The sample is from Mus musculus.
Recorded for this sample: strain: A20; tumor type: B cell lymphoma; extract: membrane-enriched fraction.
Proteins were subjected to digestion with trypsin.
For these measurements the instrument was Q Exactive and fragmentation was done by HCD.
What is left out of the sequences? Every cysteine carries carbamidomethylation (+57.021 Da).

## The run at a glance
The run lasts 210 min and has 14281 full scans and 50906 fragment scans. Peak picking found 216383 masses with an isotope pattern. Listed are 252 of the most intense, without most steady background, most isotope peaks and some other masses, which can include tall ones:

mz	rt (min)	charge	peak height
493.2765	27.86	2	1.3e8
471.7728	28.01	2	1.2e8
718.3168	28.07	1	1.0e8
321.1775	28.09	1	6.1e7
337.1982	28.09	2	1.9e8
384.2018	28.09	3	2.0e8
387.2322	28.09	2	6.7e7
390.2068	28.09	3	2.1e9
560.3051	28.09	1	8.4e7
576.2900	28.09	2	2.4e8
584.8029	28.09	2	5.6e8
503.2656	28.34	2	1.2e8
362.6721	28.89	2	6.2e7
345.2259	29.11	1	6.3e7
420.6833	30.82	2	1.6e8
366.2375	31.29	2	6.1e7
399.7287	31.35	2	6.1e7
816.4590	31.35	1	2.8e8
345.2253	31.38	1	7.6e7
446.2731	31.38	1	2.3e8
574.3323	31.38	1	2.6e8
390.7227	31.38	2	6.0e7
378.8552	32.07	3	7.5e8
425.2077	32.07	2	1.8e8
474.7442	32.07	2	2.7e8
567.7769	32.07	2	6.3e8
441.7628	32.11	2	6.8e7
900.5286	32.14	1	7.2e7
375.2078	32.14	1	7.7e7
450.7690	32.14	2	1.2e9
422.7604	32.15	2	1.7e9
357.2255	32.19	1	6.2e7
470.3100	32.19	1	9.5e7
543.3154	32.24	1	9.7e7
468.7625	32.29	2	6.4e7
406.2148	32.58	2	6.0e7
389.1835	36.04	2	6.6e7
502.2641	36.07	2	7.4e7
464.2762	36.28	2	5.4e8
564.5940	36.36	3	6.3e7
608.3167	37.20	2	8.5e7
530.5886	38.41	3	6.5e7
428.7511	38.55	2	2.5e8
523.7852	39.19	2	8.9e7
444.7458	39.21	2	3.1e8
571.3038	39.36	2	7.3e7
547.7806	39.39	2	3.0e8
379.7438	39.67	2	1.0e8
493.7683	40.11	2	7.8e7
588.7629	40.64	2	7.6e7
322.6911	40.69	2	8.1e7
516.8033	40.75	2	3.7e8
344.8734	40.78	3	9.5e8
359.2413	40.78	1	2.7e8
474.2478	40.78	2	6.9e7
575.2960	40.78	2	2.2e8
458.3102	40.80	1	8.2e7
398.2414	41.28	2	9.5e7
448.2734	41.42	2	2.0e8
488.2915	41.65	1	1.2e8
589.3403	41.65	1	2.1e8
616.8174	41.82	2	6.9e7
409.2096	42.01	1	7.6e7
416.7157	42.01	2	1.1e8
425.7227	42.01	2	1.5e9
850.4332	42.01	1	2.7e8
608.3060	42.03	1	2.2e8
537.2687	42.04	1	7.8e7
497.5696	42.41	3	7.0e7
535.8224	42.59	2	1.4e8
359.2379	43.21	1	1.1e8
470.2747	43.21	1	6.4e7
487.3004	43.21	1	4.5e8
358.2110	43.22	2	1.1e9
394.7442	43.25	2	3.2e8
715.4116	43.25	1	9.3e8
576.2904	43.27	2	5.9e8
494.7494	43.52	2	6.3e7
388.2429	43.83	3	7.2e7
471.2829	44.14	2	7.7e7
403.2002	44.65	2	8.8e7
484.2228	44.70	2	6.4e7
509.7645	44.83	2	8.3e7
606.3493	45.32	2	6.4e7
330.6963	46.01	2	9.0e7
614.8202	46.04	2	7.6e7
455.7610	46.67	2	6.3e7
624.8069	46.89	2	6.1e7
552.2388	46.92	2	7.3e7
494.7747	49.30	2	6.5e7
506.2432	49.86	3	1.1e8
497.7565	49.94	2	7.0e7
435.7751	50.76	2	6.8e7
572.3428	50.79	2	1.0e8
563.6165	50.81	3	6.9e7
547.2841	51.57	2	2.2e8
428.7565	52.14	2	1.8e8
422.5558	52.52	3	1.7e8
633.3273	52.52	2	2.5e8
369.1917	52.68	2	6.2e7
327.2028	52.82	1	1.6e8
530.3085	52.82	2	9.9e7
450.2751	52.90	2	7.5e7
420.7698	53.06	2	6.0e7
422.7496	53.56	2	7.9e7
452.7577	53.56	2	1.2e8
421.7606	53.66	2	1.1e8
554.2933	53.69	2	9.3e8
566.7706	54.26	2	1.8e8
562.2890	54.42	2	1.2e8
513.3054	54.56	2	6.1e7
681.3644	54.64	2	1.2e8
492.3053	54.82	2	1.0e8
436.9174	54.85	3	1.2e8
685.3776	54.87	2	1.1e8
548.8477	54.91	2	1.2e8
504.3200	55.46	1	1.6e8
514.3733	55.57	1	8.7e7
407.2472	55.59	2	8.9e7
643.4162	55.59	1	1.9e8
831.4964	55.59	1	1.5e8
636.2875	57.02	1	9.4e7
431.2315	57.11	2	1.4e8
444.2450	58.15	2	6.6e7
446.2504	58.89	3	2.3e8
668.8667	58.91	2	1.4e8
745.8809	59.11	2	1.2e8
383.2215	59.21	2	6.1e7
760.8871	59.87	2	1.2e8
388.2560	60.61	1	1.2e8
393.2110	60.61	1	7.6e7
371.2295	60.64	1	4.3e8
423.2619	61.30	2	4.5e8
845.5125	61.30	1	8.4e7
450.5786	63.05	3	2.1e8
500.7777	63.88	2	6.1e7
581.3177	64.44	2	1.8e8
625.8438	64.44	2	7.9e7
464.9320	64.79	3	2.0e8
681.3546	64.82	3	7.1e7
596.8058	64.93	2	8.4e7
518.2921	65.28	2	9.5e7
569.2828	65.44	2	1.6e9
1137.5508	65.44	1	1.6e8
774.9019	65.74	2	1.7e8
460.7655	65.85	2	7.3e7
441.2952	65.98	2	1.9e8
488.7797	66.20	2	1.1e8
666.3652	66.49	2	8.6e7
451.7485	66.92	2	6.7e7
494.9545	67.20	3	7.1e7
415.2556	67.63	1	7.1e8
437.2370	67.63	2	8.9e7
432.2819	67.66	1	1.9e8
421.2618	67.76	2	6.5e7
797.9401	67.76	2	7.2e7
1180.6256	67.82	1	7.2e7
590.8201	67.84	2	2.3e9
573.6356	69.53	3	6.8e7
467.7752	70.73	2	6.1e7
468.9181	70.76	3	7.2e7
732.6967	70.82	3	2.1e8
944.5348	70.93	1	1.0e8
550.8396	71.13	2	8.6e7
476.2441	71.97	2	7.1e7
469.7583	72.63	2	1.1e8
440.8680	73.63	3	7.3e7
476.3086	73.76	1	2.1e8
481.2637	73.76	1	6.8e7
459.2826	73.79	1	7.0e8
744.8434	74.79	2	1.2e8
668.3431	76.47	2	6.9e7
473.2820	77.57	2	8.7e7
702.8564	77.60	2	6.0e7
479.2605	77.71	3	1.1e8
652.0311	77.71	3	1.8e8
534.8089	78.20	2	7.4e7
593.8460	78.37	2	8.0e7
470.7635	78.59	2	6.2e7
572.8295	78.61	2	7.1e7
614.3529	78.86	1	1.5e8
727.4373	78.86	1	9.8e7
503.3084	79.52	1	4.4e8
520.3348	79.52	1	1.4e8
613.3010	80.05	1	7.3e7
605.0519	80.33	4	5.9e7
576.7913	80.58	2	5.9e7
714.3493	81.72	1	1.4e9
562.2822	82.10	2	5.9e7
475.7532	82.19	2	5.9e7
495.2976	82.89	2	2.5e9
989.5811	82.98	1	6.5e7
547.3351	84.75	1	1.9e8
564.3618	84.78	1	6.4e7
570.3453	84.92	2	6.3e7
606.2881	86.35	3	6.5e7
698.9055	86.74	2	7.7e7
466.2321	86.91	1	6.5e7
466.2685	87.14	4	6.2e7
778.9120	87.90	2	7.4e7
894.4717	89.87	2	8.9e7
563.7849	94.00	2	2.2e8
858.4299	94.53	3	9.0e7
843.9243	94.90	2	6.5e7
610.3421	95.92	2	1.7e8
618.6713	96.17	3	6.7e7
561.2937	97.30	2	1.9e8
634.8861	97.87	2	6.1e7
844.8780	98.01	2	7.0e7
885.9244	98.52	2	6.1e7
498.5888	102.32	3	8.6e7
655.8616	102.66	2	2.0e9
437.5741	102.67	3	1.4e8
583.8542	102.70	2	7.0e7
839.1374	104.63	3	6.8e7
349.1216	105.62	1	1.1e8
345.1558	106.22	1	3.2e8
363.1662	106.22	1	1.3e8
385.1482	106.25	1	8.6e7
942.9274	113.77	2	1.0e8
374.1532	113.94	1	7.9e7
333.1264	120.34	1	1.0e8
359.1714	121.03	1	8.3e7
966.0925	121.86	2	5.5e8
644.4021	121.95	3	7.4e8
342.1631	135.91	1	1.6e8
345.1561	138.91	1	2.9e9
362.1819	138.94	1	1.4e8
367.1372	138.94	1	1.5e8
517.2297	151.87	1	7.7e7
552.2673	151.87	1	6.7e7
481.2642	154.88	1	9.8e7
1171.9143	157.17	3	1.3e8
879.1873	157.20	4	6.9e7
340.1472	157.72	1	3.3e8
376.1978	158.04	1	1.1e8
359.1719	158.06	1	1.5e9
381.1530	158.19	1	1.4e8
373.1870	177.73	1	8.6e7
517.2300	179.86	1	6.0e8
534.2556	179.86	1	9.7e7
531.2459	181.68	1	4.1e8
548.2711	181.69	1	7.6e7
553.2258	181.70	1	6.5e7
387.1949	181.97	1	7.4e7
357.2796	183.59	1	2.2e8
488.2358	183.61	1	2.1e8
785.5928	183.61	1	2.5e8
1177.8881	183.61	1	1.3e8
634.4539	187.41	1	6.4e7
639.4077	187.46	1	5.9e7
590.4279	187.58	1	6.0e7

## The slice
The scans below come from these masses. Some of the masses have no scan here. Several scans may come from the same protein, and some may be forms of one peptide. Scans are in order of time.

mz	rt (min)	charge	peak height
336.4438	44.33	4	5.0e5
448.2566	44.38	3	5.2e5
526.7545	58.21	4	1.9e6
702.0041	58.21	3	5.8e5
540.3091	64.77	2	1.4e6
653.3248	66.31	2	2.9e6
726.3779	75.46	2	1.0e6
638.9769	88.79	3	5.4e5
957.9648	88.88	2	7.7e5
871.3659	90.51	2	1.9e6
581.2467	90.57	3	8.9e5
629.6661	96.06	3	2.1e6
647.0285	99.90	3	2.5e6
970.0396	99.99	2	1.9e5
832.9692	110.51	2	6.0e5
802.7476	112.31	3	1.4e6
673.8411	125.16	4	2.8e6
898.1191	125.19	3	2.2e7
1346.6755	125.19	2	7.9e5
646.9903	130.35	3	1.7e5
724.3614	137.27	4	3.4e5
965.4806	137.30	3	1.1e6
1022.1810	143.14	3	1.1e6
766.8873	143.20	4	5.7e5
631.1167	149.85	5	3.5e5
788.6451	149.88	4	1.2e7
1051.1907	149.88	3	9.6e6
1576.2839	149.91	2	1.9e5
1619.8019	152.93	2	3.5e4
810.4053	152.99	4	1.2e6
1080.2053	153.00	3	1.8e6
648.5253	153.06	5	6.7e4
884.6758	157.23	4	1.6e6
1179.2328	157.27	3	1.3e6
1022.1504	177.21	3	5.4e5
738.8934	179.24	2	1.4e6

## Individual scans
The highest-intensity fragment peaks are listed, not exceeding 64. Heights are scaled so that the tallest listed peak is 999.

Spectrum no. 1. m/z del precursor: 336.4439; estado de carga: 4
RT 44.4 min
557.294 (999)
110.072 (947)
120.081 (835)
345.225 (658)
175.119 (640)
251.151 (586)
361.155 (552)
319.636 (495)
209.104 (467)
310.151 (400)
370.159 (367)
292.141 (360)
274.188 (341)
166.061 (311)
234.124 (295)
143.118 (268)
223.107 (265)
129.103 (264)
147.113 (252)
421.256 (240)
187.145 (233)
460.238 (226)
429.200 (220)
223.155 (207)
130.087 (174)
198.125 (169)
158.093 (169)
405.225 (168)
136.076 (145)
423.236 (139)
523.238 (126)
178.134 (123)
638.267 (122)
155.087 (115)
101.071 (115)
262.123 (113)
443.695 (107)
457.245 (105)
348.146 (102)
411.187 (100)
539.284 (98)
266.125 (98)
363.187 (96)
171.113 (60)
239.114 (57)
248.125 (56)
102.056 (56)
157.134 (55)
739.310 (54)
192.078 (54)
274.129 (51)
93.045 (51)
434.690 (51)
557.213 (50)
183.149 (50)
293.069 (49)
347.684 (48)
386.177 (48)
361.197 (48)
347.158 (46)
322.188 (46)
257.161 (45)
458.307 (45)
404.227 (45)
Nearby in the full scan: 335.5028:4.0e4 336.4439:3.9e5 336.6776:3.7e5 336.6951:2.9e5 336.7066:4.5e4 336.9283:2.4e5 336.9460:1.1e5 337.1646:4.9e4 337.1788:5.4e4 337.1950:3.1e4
Ions assigned: y(5) 557.294, imm(H) 110.072, b(2) 209.104, b(3) 310.151, b(3)-H2O 292.141, y(1)-H2O 129.103, y(1) 147.113, y(4) 460.238, y(1)-NH3 130.087, b(4)-H2O 405.225, b(4) 423.236, internal-PPSE 411.187, y(5)-H2O 539.284, y(3) 363.187, imm(E) 102.056, y(6)++ 347.684, y(7)++ 404.227
Top hit: AHTLILHPPSEK
Certainty: 99%
Protein: Endoplasmic reticulum transmembrane helix translocase (Atp13a1, Q9EPE9)
Likely also present: NRDHDTFLAVR, charge 4, m/z 336.68; its peaks: y(1) 175.119, y(2) 274.188, y(3) 345.225, b(3) 386.177, y(4) 458.307, b(4) 523.238, b(5) 638.267, b(6) 739.310

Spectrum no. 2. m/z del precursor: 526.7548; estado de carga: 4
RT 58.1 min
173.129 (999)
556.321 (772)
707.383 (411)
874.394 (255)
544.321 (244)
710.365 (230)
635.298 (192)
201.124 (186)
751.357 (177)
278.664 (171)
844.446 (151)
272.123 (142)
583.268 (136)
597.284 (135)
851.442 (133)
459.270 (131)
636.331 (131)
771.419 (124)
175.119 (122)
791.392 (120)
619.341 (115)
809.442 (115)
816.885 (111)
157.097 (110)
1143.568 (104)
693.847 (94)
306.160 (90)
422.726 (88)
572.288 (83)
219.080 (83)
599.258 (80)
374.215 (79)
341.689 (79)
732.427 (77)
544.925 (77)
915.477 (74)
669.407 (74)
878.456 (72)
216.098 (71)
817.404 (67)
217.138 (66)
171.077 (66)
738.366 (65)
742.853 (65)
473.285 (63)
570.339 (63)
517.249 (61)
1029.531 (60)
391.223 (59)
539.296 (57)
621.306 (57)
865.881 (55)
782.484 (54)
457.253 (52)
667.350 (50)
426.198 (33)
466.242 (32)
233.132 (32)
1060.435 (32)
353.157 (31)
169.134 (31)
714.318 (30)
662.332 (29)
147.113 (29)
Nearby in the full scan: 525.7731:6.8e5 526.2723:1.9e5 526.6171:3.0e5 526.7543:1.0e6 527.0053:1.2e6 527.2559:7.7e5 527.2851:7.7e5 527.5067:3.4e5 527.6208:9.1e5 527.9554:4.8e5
Ions assigned: a(2) 173.129, y(6) 707.383, y(15)++ 874.394, y(5) 544.321, y(17)+++ 635.298, b(2) 201.124, y(13)++ 751.357, y(7) 844.446, internal-GVD 272.123, y(15)+++ 583.268, y(11)++ 636.331, y(1) 175.119, y(14)++ 816.885, internal-GV 157.097, y(10) 1143.568, y(12)++ 693.847, y(7)++ 422.726, y(10)++ 572.288, y(3) 374.215, y(14)+++ 544.925, y(8) 915.477, y(13)-NH3++ 742.853, y(4) 473.285, y(9) 1029.531
Top hit: SLGVDMDDKNNAHYAVQAR
Certainty: 99%
Protein: GTP-binding protein 4 (Gtpbp4, Q99ME9)
Likely also present: MLSHQLVSQPGLNR, charge 3, m/z 527.29; its peaks: y(4) 459.270, y(5) 556.321, b(5) 597.284, b(6) 710.365

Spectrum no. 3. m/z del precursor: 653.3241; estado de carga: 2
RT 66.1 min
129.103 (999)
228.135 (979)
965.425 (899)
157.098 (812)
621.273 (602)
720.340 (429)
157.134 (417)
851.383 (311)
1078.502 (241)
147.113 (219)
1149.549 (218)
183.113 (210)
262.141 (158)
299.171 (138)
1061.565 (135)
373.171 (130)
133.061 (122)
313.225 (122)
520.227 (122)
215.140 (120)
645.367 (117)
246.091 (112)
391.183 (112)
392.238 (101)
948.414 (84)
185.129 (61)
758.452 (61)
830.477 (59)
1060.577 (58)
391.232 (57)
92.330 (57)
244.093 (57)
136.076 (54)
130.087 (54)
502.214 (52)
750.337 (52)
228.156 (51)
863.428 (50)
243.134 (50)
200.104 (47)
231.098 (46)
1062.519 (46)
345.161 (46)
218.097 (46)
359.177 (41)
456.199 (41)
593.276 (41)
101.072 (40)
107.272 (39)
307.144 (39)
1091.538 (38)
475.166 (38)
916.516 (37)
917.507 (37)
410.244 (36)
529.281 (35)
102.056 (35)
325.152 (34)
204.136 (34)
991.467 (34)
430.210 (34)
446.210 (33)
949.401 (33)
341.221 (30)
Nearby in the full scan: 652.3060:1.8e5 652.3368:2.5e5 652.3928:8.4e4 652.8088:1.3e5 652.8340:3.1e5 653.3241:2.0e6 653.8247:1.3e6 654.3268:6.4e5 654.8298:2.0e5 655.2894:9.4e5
Ions assigned: a(2) 129.103, b(3) 228.135, y(8) 965.425, b(2) 157.098, y(5) 621.273, y(6) 720.340, internal-AI-CO 157.134, y(7) 851.383, y(9) 1078.502, y(1) 147.113, y(10) 1149.549, y(2) 262.141, internal-AIN 299.171, y(3)-H2O 373.171, a(4) 313.225, y(4) 520.227, internal-NM 246.091, y(3) 391.183, internal-AI 185.129, y(1)-NH3 130.087, y(4)-H2O 502.214, internal-TE 231.098, internal-NMV 345.161, internal-NM-CO 218.097, internal-INM 359.177, internal-TEED 475.166, imm(E) 102.056, internal-AINM 430.210, internal-NMVT 446.210, b(4) 341.221
Top hit: GVAINMVTEEDK
Certainty: 99%
Protein: Eukaryotic initiation factor 4A-I (Eif4a1, P60843)

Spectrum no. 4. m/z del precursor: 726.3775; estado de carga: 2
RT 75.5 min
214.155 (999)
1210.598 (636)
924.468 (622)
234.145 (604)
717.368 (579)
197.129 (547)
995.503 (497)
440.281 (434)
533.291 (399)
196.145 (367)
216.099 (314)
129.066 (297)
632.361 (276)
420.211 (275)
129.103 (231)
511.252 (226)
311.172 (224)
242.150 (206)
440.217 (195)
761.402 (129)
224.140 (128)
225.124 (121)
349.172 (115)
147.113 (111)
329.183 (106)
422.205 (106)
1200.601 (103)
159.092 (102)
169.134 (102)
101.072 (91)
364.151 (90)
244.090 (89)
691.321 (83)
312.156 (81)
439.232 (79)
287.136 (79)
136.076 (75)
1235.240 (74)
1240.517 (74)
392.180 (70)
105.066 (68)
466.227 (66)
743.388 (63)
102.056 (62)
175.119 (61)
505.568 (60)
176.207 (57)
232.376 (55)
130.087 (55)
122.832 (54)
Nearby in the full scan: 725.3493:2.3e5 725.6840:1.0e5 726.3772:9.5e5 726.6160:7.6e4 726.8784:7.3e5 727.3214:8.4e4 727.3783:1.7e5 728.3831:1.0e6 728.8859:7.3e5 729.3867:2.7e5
Ions assigned: a(2) 214.155, y(11) 1210.598, y(8) 924.468, y(2) 234.145, precursor-H2O++ 717.368, y(9) 995.503, y(5) 533.291, internal-SQ 216.099, y(6) 632.361, y(4) 420.211, y(1)-H2O 129.103, b(5)-NH3 511.252, b(3)-H2O 311.172, b(2) 242.150, b(4)-NH3 440.217, y(7) 761.402, b(2)-H2O 224.140, b(2)-NH3 225.124, y(3) 349.172, y(1) 147.113, b(3) 329.183, b(11)-H2O 1200.601, a(1) 101.072, internal-AYE 364.151, b(3)-NH3 312.156, b(4)-H2O 439.232, internal-SQA 287.136, imm(Y) 136.076, internal-YEV 392.180, y(7)-H2O 743.388, imm(E) 102.056, y(1)-NH3 130.087
Top hit: QISQAYEVLADSK
Certainty: 99%
Protein: DnaJ homolog subfamily A member 1 (Dnaja1, P63037)

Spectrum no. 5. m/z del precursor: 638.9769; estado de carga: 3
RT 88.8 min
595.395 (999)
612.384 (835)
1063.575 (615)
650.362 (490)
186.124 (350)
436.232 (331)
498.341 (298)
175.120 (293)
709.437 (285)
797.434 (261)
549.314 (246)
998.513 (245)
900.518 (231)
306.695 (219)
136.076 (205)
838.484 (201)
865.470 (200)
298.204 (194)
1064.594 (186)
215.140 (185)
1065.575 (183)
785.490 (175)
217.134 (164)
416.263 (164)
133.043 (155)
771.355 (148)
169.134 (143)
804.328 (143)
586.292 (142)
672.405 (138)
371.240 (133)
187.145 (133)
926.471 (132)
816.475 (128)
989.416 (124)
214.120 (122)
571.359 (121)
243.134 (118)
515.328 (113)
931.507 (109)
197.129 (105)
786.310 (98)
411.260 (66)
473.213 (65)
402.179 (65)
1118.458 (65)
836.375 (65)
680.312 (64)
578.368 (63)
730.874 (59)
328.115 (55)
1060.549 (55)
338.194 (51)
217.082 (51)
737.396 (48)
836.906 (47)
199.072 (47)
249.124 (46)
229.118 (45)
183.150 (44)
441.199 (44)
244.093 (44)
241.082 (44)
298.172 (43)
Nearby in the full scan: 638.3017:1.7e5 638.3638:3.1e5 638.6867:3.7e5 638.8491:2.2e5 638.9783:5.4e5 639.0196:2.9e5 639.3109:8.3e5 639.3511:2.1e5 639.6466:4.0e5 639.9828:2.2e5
Ions assigned: y(5) 595.395, y(4) 498.341, y(1) 175.120, y(6) 709.437, y(8) 998.513, y(7) 838.484, y(5)++ 298.204, a(2) 215.140, imm(C(cam)) 133.043, b(7) 804.328, b(2) 243.134, b(7)-H2O 786.310, y(5)-NH3 578.368, y(14)++ 836.906, b(4)-H2O 441.199
Top hit: LEDTEDTLCENPPLLR
Certainty: 99%
Protein: CD180 antigen (Cd180, Q62192)

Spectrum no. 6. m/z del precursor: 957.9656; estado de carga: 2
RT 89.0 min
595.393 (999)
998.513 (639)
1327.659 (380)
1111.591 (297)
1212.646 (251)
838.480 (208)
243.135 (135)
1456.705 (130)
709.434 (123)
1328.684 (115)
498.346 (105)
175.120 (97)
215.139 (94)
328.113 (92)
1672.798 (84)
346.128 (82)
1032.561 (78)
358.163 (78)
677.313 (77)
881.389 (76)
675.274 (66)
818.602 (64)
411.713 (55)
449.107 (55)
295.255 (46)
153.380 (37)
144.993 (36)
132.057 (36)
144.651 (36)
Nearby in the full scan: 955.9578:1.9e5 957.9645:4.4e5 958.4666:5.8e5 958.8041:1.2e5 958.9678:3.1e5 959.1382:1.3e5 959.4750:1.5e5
Same neutral mass as scan 5, at another charge and at about the same time. Recurring here: scan 5's b(2), y(1), y(4), y(5), y(6), y(7) and y(8).
Ions assigned: y(5) 595.393, y(8) 998.513, y(11) 1327.659, y(9) 1111.591, y(10) 1212.646, y(7) 838.480, b(2) 243.135, y(12) 1456.705, y(6) 709.434, y(4) 498.346, y(1) 175.120, a(2) 215.139, internal-EDT-H2O 328.113, y(14) 1672.798, internal-EDT 346.128, b(3) 358.163
Top hit: LEDTEDTLCENPPLLR
Certainty: 99%
Protein: CD180 antigen (Cd180, Q62192)

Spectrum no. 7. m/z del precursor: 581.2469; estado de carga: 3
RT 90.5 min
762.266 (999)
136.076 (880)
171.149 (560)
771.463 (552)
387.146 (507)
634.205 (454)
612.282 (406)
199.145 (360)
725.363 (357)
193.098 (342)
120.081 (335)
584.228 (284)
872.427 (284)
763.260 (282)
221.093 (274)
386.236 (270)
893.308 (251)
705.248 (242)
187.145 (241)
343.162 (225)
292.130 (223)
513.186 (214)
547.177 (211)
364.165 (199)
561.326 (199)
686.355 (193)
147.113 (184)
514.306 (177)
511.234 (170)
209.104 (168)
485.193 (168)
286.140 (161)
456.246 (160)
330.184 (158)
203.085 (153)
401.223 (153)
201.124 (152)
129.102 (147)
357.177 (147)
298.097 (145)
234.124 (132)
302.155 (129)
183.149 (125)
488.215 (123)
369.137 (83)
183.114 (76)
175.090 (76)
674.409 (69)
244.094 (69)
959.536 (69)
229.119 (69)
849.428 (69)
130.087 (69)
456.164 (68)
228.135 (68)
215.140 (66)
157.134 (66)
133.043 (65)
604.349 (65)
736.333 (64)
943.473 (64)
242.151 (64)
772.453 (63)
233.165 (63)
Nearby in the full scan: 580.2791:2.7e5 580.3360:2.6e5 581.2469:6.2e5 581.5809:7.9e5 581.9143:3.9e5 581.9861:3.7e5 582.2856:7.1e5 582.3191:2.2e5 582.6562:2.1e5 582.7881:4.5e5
Ions assigned: y(7) 762.266, imm(Y) 136.076, a(2) 171.149, y(3) 387.146, y(5) 634.205, b(2) 199.145, y(8) 893.308, y(6) 705.248, y(4) 547.177, b(7) 686.355, b(5) 514.306, internal-LGD 286.140, b(3) 330.184, b(4) 401.223, internal-ALGD 357.177, internal-VMA 302.155, y(3)-H2O 369.137, b(8) 849.428, internal-ASCH 456.164, imm(C(cam)) 133.043, internal-ALG 242.151
Top hit: VVMALGDYMGASCHAC
Certainty: 99%
Protein: Eukaryotic initiation factor 4A-I (Eif4a1, P60843)

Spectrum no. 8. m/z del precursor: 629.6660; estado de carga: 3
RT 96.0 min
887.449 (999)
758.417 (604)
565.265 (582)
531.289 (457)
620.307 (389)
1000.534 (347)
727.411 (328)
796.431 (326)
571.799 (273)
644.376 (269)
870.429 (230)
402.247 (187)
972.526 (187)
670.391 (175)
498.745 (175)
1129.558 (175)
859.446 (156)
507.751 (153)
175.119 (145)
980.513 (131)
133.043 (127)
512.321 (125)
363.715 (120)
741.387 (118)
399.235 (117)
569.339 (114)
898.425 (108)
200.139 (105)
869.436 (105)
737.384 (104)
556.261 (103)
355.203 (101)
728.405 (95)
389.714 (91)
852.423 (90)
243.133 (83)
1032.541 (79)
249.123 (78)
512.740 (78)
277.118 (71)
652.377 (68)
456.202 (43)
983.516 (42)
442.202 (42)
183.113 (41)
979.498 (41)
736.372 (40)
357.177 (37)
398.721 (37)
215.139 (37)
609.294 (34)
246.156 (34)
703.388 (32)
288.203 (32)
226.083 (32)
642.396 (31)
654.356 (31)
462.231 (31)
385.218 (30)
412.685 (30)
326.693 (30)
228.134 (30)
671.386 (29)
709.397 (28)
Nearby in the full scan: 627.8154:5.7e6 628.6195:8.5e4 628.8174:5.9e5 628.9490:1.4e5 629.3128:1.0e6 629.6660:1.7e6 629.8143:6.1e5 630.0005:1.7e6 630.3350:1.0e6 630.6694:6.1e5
Ions assigned: b(8) 887.449, y(6) 758.417, y(4) 531.289, b(9) 1000.534, b(7) 727.411, y(5) 644.376, b(8)-NH3 870.429, y(3) 402.247, a(9) 972.526, b(6) 670.391, b(10) 1129.558, a(8) 859.446, y(1) 175.119, imm(C(cam)) 133.043, b(4) 512.321, y(6)-NH3 741.387, b(3) 399.235, b(5) 569.339, internal-NL-CO 200.139, b(8)-H2O 869.436, b(7)-H2O++ 355.203, internal-LE 243.133, b(6)-H2O 652.377, b(9)-NH3 983.516, y(13)-NH3++ 736.372, internal-LEN 357.177, internal-LE-CO 215.139, y(10)++ 609.294, y(2) 288.203, a(6) 642.396, y(3)-NH3 385.218, b(6)-H2O++ 326.693, internal-NL 228.134, b(7)-H2O 709.397
Top hit: RLELGTGCLENLENLR
Certainty: 99%
Protein: CD180 antigen (Cd180, Q62192)

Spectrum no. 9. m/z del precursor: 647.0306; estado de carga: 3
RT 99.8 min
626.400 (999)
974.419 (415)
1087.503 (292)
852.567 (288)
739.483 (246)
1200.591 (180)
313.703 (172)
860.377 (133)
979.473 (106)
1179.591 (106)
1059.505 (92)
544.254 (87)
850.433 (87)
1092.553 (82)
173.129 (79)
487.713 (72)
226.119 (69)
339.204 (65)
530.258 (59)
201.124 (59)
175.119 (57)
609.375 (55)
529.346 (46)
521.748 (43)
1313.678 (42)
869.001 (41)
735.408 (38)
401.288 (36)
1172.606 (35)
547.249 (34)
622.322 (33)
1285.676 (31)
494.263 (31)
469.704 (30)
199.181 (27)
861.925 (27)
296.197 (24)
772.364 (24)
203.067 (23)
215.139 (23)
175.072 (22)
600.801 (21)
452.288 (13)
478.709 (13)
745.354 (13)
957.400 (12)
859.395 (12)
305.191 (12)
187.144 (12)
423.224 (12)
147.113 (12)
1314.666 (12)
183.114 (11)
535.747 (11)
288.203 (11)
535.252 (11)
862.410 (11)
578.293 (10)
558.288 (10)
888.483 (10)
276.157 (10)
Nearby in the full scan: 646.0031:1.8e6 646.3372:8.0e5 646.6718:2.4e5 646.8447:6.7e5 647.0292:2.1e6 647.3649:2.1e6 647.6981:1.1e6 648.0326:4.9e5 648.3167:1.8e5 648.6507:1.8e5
Ions assigned: y(5) 626.400, b(9) 974.419, b(10) 1087.503, y(7) 852.567, y(6) 739.483, b(11) 1200.591, y(5)++ 313.703, b(8) 860.377, a(10) 1059.505, b(10)++ 544.254, b(9)++ 487.713, internal-PQ 226.119, internal-IPQ 339.204, y(1) 175.119, y(5)-NH3 609.375, y(4) 529.346, b(12) 1313.678, y(15)++ 869.001, y(3) 401.288, b(5) 547.249, a(12) 1285.676, b(2) 203.067, a(2) 175.072, b(11)++ 600.801, internal-LIPQ 452.288, b(9)-H2O++ 478.709, b(7) 745.354, b(9)-NH3 957.400, y(5)-NH3++ 305.191, b(10)-NH3++ 535.747, y(2) 288.203, b(10)-H2O++ 535.252
Top hit: DSTSRPTDNILIPQLIR
Certainty: 99%
Protein: Translocation protein SEC63 homolog (Sec63, Q8VHE0)
Likely also present: ISLEDIQAFEK, charge 2, m/z 646.84; its peaks: y(1) 147.113, b(2) 201.124, y(2) 276.157, y(3) 423.224, y(4) 494.263, y(5) 622.322, y(6) 735.408, y(7) 850.433, y(8) 979.473, y(9) 1092.553, y(10) 1179.591

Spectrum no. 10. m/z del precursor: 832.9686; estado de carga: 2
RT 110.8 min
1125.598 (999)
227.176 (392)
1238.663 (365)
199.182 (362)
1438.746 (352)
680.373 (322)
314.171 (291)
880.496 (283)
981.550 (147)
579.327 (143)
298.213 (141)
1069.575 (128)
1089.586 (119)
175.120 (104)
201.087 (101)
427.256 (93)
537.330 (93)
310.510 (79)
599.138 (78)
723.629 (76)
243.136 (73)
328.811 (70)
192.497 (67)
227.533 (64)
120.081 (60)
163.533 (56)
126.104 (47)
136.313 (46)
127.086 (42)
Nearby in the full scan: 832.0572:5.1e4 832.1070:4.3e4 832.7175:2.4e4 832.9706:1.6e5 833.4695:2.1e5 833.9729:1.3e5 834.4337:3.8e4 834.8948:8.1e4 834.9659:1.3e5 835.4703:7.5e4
Ions assigned: y(11) 1125.598, b(2) 227.176, y(12) 1238.663, a(2) 199.182, y(14) 1438.746, y(6) 680.373, internal-IAE 314.171, y(8) 880.496, y(9) 981.550, y(5) 579.327, b(3) 298.213, y(1) 175.120, internal-AE 201.087, b(4) 427.256, internal-EL 243.136, imm(F) 120.081
Top hit: LIAELGSTSITSLGFR
Certainty: 99%
Protein: Protein FAM3C (Fam3c, Q91VU0)

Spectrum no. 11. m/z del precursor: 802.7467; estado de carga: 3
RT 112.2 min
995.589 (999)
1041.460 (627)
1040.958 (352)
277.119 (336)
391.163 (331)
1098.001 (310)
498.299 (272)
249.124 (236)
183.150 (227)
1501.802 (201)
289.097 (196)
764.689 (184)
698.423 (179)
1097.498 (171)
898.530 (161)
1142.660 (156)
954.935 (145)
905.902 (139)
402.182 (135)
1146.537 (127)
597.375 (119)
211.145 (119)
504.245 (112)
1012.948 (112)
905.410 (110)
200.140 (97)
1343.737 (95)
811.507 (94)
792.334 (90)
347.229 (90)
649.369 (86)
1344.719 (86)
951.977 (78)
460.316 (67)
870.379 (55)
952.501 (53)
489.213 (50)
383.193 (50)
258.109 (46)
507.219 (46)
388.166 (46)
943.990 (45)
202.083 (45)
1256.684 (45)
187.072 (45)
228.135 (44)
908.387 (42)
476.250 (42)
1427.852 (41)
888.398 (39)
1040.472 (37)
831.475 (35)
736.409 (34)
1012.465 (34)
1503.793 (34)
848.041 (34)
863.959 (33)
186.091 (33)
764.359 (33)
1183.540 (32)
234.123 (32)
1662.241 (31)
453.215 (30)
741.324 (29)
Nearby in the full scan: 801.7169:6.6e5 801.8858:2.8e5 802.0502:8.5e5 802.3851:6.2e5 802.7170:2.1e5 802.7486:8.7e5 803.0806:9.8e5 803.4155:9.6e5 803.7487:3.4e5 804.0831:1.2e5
Ions assigned: y(9) 995.589, b(2) 277.119, b(3) 391.163, y(9)++ 498.299, a(2) 249.124, y(14) 1501.802, internal-CQ 289.097, y(6) 698.423, y(8) 898.530, y(10) 1142.660, internal-LCQ 402.182, y(5) 597.375, b(4) 504.245, b(7) 905.410, internal-NL-CO 200.140, y(12) 1343.737, y(7) 811.507, b(6) 792.334, y(3) 347.229, internal-PSLTHL 649.369, y(17)++ 951.977, y(4) 460.316, internal-CQIS 489.213, internal-NLC 388.166, internal-SN 202.083, y(11) 1256.684, internal-NL 228.135, a(4) 476.250, b(7)-NH3 888.398
Top hit: FENLCQISASNFPSLTHLSIK
Certainty: 99%
Protein: CD180 antigen (Cd180, Q62192)

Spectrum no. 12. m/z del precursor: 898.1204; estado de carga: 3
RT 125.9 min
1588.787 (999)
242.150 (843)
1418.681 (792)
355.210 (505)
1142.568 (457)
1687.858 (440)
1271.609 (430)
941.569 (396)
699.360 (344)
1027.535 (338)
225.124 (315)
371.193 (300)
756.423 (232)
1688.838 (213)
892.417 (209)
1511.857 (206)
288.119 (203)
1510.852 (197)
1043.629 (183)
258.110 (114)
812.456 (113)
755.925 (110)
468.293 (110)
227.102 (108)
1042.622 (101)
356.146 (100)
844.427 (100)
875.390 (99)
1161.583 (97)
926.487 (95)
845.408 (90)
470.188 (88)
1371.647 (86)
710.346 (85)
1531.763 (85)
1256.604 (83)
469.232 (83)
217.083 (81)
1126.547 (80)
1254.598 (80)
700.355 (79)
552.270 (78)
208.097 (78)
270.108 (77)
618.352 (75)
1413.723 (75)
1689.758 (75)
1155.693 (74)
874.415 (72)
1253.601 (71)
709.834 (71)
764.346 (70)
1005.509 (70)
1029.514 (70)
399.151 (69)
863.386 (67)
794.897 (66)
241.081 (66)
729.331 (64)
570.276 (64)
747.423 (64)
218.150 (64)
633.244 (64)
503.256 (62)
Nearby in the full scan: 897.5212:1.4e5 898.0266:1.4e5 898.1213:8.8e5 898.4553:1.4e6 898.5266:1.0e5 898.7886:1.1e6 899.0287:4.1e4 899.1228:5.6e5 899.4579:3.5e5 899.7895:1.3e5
Ions assigned: y(14) 1588.787, b(2) 242.150, y(12) 1418.681, y(3) 355.210, y(10) 1142.568, y(15) 1687.858, y(11) 1271.609, y(6) 699.360, y(9) 1027.535, b(2)-NH3 225.124, b(3) 371.193, b(8) 892.417, internal-EAS 288.119, internal-QE 258.110, y(7) 812.456, y(4) 468.293, y(15)++ 844.427, b(8)-NH3 875.390, b(11) 1161.583, y(8) 926.487, y(13) 1531.763, internal-SE 217.083, y(11)-NH3 1254.598, internal-EAS-H2O 270.108, y(11)-H2O 1253.601, y(12)++ 709.834, y(14)++ 794.897, b(7) 729.331, y(2) 218.150
Top hit: LQEASEAYLVGLFEDTNLCAIHAK
Certainty: 99%
Protein: Histone H3.2 (H3c2, P84228) (or a close relative)

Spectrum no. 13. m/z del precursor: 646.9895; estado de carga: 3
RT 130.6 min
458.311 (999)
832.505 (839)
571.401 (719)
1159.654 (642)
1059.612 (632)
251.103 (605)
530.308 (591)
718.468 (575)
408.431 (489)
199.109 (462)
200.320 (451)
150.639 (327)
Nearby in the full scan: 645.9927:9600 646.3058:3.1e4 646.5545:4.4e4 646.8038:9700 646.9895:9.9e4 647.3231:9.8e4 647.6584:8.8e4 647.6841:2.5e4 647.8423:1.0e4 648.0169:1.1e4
Ions assigned: y(4) 458.311, y(7) 832.505, y(5) 571.401, y(10) 1159.654, a(2) 251.103, y(6) 718.468, internal-TP 199.109
Top hit: DYTGEDVTPENFLAVLR
Certainty: 90%
Protein: Legumain (Lgmn, O89017)

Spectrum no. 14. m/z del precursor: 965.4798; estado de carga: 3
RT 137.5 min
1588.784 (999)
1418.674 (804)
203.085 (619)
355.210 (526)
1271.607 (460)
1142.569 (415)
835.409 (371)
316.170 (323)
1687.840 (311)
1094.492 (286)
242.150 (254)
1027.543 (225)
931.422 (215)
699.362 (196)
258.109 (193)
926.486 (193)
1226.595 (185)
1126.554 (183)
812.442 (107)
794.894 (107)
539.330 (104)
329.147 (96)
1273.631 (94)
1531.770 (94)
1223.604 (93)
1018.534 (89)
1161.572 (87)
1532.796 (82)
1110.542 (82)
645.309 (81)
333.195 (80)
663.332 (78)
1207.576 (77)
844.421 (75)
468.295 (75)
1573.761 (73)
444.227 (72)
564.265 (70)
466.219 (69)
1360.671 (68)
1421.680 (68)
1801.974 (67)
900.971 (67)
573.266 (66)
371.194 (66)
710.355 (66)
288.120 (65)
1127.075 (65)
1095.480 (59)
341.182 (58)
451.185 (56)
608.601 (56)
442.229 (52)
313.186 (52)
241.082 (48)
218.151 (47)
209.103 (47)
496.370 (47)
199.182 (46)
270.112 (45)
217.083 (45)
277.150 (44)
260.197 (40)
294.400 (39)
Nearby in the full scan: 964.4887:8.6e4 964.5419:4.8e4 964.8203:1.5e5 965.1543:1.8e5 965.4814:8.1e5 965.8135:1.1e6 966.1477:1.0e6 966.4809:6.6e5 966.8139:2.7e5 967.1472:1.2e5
Against scan 12, the neutral mass is about 202.08 Da heavier. Shared peaks include scan 12's y(10), y(11), y(12), y(13), y(14), y(14)++, y(15) and y(15)++. Shifted by that mass: scan 12's b(2) to 444.227 (b(4) here), b(3) to 573.266 (b(5) here), b(7) to 931.422 (b(9) here), b(8) to 1094.492 (b(10) here).
Ions assigned: y(14) 1588.784, y(12) 1418.674, b(2) 203.085, y(3) 355.210, y(11) 1271.607, y(10) 1142.569, y(15)-H2O++ 835.409, b(3) 316.170, y(15) 1687.840, b(10) 1094.492, internal-LQ 242.150, y(9) 1027.543, b(9) 931.422, y(6) 699.362, internal-QE 258.109, y(8) 926.486, y(7) 812.442, y(14)++ 794.894, y(5) 539.330, internal-QEA 329.147, y(13) 1531.770, y(21)++ 1161.572, b(11) 1207.576, y(15)++ 844.421, y(4) 468.295, b(4) 444.227, y(16)++ 900.971, b(5) 573.266, internal-LQE 371.194, internal-EAS 288.120, internal-SEAY 451.185, internal-ALQE 442.229, internal-ALQ 313.186, y(2) 218.151, internal-HA 209.103, internal-SE 217.083
Top hit: MALQEASEAYLVGLFEDTNLCAIHAK
Certainty: 99%
Protein: Histone H3.2 (H3c2, P84228)

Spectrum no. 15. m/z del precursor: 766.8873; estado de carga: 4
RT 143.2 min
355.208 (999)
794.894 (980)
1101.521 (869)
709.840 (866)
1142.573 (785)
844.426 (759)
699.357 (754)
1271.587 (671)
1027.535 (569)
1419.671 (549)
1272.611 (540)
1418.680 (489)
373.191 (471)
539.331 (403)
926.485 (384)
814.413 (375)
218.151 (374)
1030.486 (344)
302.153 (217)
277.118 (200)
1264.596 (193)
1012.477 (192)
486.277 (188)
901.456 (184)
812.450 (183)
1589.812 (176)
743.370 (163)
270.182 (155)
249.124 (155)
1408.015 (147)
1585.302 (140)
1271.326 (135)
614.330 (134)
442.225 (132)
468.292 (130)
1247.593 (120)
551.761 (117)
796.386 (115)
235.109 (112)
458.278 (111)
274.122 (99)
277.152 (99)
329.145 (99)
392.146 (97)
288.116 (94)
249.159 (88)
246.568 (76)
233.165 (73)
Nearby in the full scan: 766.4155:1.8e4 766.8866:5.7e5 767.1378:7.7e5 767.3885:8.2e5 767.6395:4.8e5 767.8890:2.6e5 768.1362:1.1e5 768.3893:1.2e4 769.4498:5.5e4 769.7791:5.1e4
Against scan 14, the neutral mass is about 170.10 Da heavier. Shared peaks include that scan's y(7), y(8), y(9), y(10), y(11), y(12), y(14)++ and y(15)++. Moved by the same mass: that scan's b(2) to 373.191 (b(4) here), b(3) to 486.277 (b(5) here), b(4) to 614.330 (b(6) here), b(5) to 743.370 (b(7) here), b(9) to 1101.521 (b(11) here).
Ions assigned: y(3) 355.208, y(14)++ 794.894, b(11) 1101.521, y(12)++ 709.840, y(10) 1142.573, y(15)++ 844.426, y(6) 699.357, y(11) 1271.587, y(9) 1027.535, y(12) 1418.680, b(4) 373.191, y(5) 539.331, y(8) 926.485, b(8) 814.413, y(2) 218.151, b(10) 1030.486, b(3) 302.153, internal-FE 277.118, b(12) 1264.596, b(10)-H2O 1012.477, b(5) 486.277, b(9) 901.456, y(7) 812.450, b(7) 743.370, internal-LVG 270.182, internal-FE-CO 249.124, b(6) 614.330, y(4) 468.292, internal-AY 235.109, a(5) 458.278, internal-LC 274.122, internal-QEA 329.145, internal-FED 392.146, internal-EAS 288.116
Top hit: AVMALQEASEAYLVGLFEDTNLCAIHAK
Certainty: 99%
Protein: Histone H3.2 (H3c2, P84228)

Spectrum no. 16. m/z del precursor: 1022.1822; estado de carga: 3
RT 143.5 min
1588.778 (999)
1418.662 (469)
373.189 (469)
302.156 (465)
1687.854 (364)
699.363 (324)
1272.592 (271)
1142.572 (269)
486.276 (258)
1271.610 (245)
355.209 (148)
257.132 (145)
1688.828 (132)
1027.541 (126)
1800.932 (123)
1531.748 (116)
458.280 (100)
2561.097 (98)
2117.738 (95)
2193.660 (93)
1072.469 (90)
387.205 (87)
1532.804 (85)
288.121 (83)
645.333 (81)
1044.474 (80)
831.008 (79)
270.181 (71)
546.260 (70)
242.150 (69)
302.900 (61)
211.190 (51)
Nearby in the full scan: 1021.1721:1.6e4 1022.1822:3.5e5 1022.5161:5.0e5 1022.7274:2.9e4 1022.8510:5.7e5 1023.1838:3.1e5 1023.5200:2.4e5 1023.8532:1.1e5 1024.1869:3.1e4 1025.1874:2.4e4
The same neutral mass as scan 15, in a different charge state and at about the same time. Recurring here: that scan's b(4), b(5), y(3), y(6), y(9), y(10), y(11) and y(12).
Ions assigned: y(14) 1588.778, y(12) 1418.662, b(4) 373.189, b(3) 302.156, y(15) 1687.854, y(6) 699.363, y(10) 1142.572, b(5) 486.276, y(11) 1271.610, y(3) 355.209, y(9) 1027.541, y(16) 1800.932, y(13) 1531.748, a(5) 458.280, internal-EAS 288.121, internal-LVG 270.181, internal-LQ 242.150
Top hit: AVMALQEASEAYLVGLFEDTNLCAIHAK
Certainty: 90%
Protein: Histone H3.2 (H3c2, P84228)

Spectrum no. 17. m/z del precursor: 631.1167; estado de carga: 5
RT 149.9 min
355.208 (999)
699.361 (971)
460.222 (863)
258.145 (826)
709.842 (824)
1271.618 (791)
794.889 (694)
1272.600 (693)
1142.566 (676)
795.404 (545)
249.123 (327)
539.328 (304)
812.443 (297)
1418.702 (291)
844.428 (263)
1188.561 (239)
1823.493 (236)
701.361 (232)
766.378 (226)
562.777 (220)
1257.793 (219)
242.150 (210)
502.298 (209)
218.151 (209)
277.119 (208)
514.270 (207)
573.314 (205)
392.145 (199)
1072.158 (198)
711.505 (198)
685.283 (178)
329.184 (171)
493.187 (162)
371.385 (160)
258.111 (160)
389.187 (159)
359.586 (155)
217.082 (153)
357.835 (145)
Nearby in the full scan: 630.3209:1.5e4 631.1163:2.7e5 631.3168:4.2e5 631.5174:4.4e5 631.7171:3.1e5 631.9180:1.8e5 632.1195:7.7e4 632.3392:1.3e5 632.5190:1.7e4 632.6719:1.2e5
Against scan 16, the neutral mass is about 87.02 Da heavier. Recurring here: that scan's y(3), y(6), y(10) and y(11). Shifted by that mass: scan 16's b(3) to 389.187 (b(4) here), b(4) to 460.222 (b(5) here).
Ions assigned: y(3) 355.208, y(6) 699.361, b(5) 460.222, b(3) 258.145, y(12)++ 709.842, y(11) 1271.618, y(14)++ 794.889, y(10) 1142.566, y(7)-NH3 795.404, internal-FE-CO 249.123, y(5) 539.328, y(7) 812.443, y(12) 1418.702, y(15)++ 844.428, b(12) 1188.561, b(7) 701.361, y(13)++ 766.378, y(10)-H2O++ 562.777, internal-LQ 242.150, y(2) 218.151, internal-FE 277.119, y(9)++ 514.270, b(6) 573.314, internal-FED 392.145, internal-TNL 329.184, internal-QE 258.111, b(4) 389.187, internal-SE 217.082
Top hit: SAVMALQEASEAYLVGLFEDTNLCAIHAK
Certainty: 99%
Protein: Histone H3.2 (H3c2, P84228)

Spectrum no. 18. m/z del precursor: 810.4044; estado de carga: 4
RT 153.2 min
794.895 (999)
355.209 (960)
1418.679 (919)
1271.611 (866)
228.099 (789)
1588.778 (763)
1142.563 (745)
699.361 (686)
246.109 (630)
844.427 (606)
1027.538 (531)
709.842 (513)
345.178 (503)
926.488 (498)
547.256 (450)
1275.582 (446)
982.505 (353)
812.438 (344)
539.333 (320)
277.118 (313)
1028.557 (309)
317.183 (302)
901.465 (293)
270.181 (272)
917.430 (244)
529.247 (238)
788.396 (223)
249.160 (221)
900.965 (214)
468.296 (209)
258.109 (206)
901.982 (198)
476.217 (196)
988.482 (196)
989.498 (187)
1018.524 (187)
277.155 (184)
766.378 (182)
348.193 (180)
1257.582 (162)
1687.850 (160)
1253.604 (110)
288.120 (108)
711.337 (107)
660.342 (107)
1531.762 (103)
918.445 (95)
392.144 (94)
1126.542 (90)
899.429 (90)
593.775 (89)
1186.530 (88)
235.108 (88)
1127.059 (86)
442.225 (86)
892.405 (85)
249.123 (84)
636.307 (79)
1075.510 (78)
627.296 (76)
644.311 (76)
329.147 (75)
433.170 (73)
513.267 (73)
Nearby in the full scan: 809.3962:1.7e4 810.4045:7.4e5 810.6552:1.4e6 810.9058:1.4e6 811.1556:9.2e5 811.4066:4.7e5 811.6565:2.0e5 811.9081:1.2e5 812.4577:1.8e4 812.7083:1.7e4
Against scan 17, this peptide measures about 87.04 Da heavier. Shared peaks include that scan's y(7), y(10), y(11), y(12), y(12)++, y(13)++, y(14)++ and y(15)++. Shifted by that mass: scan 17's b(3) to 345.178 (b(4) here), b(4) to 476.217 (b(5) here), b(5) to 547.256 (b(6) here), b(6) to 660.342 (b(7) here), b(7) to 788.396 (b(8) here).
Ions assigned: y(14)++ 794.895, y(3) 355.209, y(12) 1418.679, y(11) 1271.611, b(3)-H2O 228.099, y(14) 1588.778, y(10) 1142.563, y(6) 699.361, b(3) 246.109, y(15)++ 844.427, y(9) 1027.538, y(12)++ 709.842, b(4) 345.178, y(8) 926.488, b(6) 547.256, b(13) 1275.582, y(17)++ 982.505, y(7) 812.438, y(5) 539.333, internal-FE 277.118, a(4) 317.183, y(16)++ isotope 901.465, internal-LVG 270.181, b(9) 917.430, b(6)-H2O 529.247, b(8) 788.396, internal-YL-CO 249.160, y(16)++ 900.965, y(4) 468.296, internal-QE 258.109, b(5) 476.217, b(10) 988.482, internal-YL 277.155, y(13)++ 766.378, internal-AYL 348.193, b(13)-H2O 1257.582, y(15) 1687.850, y(11)-H2O 1253.604, internal-EAS 288.120, b(7) 660.342, y(13) 1531.762, internal-FED 392.144, b(9)-H2O 899.429, b(12)-H2O 1186.530, internal-AY 235.108, internal-FE-CO 249.123, y(11)++ 636.307, b(11) 1075.510, y(11)-H2O++ 627.296, internal-QEA 329.147
Top hit: SSAVMALQEASEAYLVGLFEDTNLCAIHAK
Certainty: 99%
Protein: Histone H3.2 (H3c2, P84228)

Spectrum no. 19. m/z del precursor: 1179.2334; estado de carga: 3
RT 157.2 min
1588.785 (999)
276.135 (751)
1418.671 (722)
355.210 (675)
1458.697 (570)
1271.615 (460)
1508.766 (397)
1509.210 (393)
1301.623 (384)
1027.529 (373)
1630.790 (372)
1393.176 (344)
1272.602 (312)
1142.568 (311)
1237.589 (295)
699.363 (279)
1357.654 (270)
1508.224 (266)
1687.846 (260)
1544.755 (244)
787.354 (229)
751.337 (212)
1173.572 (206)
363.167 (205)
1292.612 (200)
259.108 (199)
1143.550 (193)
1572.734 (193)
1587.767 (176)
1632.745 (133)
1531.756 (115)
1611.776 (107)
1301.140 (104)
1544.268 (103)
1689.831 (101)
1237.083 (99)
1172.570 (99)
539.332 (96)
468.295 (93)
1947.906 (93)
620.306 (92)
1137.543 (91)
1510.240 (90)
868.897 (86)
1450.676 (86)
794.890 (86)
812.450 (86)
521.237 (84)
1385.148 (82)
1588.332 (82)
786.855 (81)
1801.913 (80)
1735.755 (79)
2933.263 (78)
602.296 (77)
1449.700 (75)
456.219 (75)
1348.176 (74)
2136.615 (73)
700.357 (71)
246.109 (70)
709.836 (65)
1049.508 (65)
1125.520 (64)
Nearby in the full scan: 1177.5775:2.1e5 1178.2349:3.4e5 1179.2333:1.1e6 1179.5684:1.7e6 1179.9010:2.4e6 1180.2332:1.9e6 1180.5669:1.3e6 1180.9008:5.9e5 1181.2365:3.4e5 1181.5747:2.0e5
Against scan 18, the neutral mass is about 297.09 Da heavier. The peaks in common include scan 18's y(10), y(11), y(12), y(12)++, y(13), y(14), y(14)++ and y(15).
Ions assigned: y(14) 1588.785, b(2) 276.135, y(12) 1418.671, y(3) 355.210, y(26)++ 1458.697, y(11) 1271.615, y(9) 1027.529, y(30)++ 1630.790, y(25)++ 1393.176, y(10) 1142.568, y(6) 699.363, y(24)++ 1357.654, y(27)++ 1508.224, y(15) 1687.846, b(7) 751.337, precursor-NH3+++ 1173.572, b(3) 363.167, y(23)-NH3++ 1292.612, b(2)-NH3 259.108, y(13) 1531.756, y(23)++ 1301.140, y(22)++ 1237.083, y(21)++ 1172.570, y(5) 539.332, y(4) 468.295, b(18) 1947.906, b(6) 620.306, y(14)++ 794.890, y(7) 812.450, b(5) 521.237, b(16) 1735.755, b(6)-H2O 602.296, y(26)-H2O++ 1449.700, internal-SSA 246.109, y(12)++ 709.836, y(10)-NH3 1125.520
Top hit: FQSSAVMALQEASEAYLVGLFEDTNLCAIHAK and a sodium ion in place of a proton (+21.982 Da), position not fixed by the fragments
Certainty: 90%
Protein: Histone H3.2 (H3c2, P84228)

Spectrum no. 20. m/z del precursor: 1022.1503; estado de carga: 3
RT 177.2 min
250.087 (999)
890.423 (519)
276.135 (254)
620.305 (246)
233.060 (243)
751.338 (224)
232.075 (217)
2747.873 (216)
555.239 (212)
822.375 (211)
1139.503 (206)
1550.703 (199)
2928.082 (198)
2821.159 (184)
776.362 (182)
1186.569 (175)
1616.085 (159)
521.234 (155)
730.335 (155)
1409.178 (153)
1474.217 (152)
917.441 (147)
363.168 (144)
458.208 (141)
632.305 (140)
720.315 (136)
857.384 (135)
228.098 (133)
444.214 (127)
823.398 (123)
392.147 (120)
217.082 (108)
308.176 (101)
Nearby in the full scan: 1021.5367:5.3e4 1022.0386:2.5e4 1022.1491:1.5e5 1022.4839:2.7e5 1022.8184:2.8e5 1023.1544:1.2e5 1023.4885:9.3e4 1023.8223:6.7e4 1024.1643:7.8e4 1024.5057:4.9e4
Relative to scan 19, this peptide measures about 471.25 Da lighter. Recurring here: that scan's b(2), b(3), b(5), b(6) and b(7).
Ions assigned: y(2) 250.087, b(2) 276.135, b(6) 620.305, b(7) 751.338, y(2)-H2O 232.075, b(8) 822.375, y(10) 1139.503, b(15) 1550.703, b(5) 521.234, b(9)-H2O 917.441, b(3) 363.168, internal-FED 392.147, internal-SE 217.082
Top hit: FQSSAVMALQEASEAYLVGLFEDTNLCA
Certainty: 90%
Protein: Histone H3.2 (H3c2, P84228)

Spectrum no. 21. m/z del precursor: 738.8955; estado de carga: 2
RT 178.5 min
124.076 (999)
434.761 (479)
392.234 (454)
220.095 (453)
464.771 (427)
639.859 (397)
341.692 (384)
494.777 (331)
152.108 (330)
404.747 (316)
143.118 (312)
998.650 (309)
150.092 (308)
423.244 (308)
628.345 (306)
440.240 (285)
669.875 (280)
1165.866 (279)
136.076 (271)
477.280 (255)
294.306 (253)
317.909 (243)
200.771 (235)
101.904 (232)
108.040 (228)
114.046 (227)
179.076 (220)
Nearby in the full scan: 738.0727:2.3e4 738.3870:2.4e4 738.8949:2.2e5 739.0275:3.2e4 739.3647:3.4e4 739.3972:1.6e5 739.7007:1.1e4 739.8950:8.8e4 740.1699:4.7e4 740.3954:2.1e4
Ions assigned: y(4) 440.240
Top hit: LWLSDHTLAGAHR
Certainty: 60%
Competing matches: another sequence or form (40%)
Protein: Nuclear receptor coactivator 2 (Ncoa2, Q8CAG7), if the peptide is right

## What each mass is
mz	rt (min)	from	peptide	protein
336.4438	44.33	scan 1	AHTLILHPPSEK	Atp13a1
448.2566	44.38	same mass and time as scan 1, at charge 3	AHTLILHPPSEK	Atp13a1
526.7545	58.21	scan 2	SLGVDMDDKNNAHYAVQAR	Gtpbp4
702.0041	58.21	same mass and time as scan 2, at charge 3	SLGVDMDDKNNAHYAVQAR	Gtpbp4
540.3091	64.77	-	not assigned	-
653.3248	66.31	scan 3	GVAINMVTEEDK	Eif4a1
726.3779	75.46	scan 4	QISQAYEVLADSK	Dnaja1
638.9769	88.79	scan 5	LEDTEDTLCENPPLLR	Cd180
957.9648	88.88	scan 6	LEDTEDTLCENPPLLR	Cd180
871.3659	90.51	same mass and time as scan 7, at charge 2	VVMALGDYMGASCHAC	Eif4a1
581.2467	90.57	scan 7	VVMALGDYMGASCHAC	Eif4a1
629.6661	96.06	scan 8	RLELGTGCLENLENLR	Cd180
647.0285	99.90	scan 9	DSTSRPTDNILIPQLIR	Sec63
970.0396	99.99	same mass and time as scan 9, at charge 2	DSTSRPTDNILIPQLIR	Sec63
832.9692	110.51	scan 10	LIAELGSTSITSLGFR	Fam3c
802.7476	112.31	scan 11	FENLCQISASNFPSLTHLSIK	Cd180
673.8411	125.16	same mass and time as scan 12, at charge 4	LQEASEAYLVGLFEDTNLCAIHAK	H3c2 (or a close relative)
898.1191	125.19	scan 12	LQEASEAYLVGLFEDTNLCAIHAK	H3c2 (or a close relative)
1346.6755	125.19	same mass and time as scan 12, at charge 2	LQEASEAYLVGLFEDTNLCAIHAK	H3c2 (or a close relative)
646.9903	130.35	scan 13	DYTGEDVTPENFLAVLR	Lgmn
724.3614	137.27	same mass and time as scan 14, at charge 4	MALQEASEAYLVGLFEDTNLCAIHAK	H3c2
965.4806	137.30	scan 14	MALQEASEAYLVGLFEDTNLCAIHAK	H3c2
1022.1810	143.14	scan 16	AVMALQEASEAYLVGLFEDTNLCAIHAK	H3c2
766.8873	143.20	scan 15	AVMALQEASEAYLVGLFEDTNLCAIHAK	H3c2
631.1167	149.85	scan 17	SAVMALQEASEAYLVGLFEDTNLCAIHAK	H3c2
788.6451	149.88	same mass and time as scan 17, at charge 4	SAVMALQEASEAYLVGLFEDTNLCAIHAK	H3c2
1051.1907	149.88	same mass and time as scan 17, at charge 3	SAVMALQEASEAYLVGLFEDTNLCAIHAK	H3c2
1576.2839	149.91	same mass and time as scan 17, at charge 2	SAVMALQEASEAYLVGLFEDTNLCAIHAK	H3c2
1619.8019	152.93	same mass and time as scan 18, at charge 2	SSAVMALQEASEAYLVGLFEDTNLCAIHAK	H3c2
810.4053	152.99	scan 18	SSAVMALQEASEAYLVGLFEDTNLCAIHAK	H3c2
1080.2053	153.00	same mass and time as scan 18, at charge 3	SSAVMALQEASEAYLVGLFEDTNLCAIHAK	H3c2
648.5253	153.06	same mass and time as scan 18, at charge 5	SSAVMALQEASEAYLVGLFEDTNLCAIHAK	H3c2
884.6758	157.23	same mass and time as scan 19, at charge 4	FQSSAVMALQEASEAYLVGLFEDTNLCAIHAK, carrying a sodium ion in place of a proton (+21.982 Da) at an undetermined site	H3c2
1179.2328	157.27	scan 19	FQSSAVMALQEASEAYLVGLFEDTNLCAIHAK plus a sodium ion in place of a proton (+21.982 Da), site not determined	H3c2
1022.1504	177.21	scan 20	FQSSAVMALQEASEAYLVGLFEDTNLCA	H3c2
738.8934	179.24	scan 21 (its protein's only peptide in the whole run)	LWLSDHTLAGAHR (uncertain)	Ncoa2, if the peptide is right (rests on one peptide)

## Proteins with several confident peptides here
- Scans 3 and 7: 2 peptides of Eukaryotic initiation factor 4A-I (Eif4a1, P60843). These scans cover residues 119-134 and 370-381 of its 406 residues.
- Scans 5, 6, 8 and 11: 3 peptides of CD180 antigen (Cd180, Q62192). These scans cover residues 333-353, 358-373 and 599-614 of its 661 residues.
- Scans 12, 14, 15, 16, 17, 18, 19 and 20: 7 peptides of Histone H3.2 (H3c2, P84228). These scans cover residues 85-116 of its 136 residues. 1 of the peptides could also come from a close relative.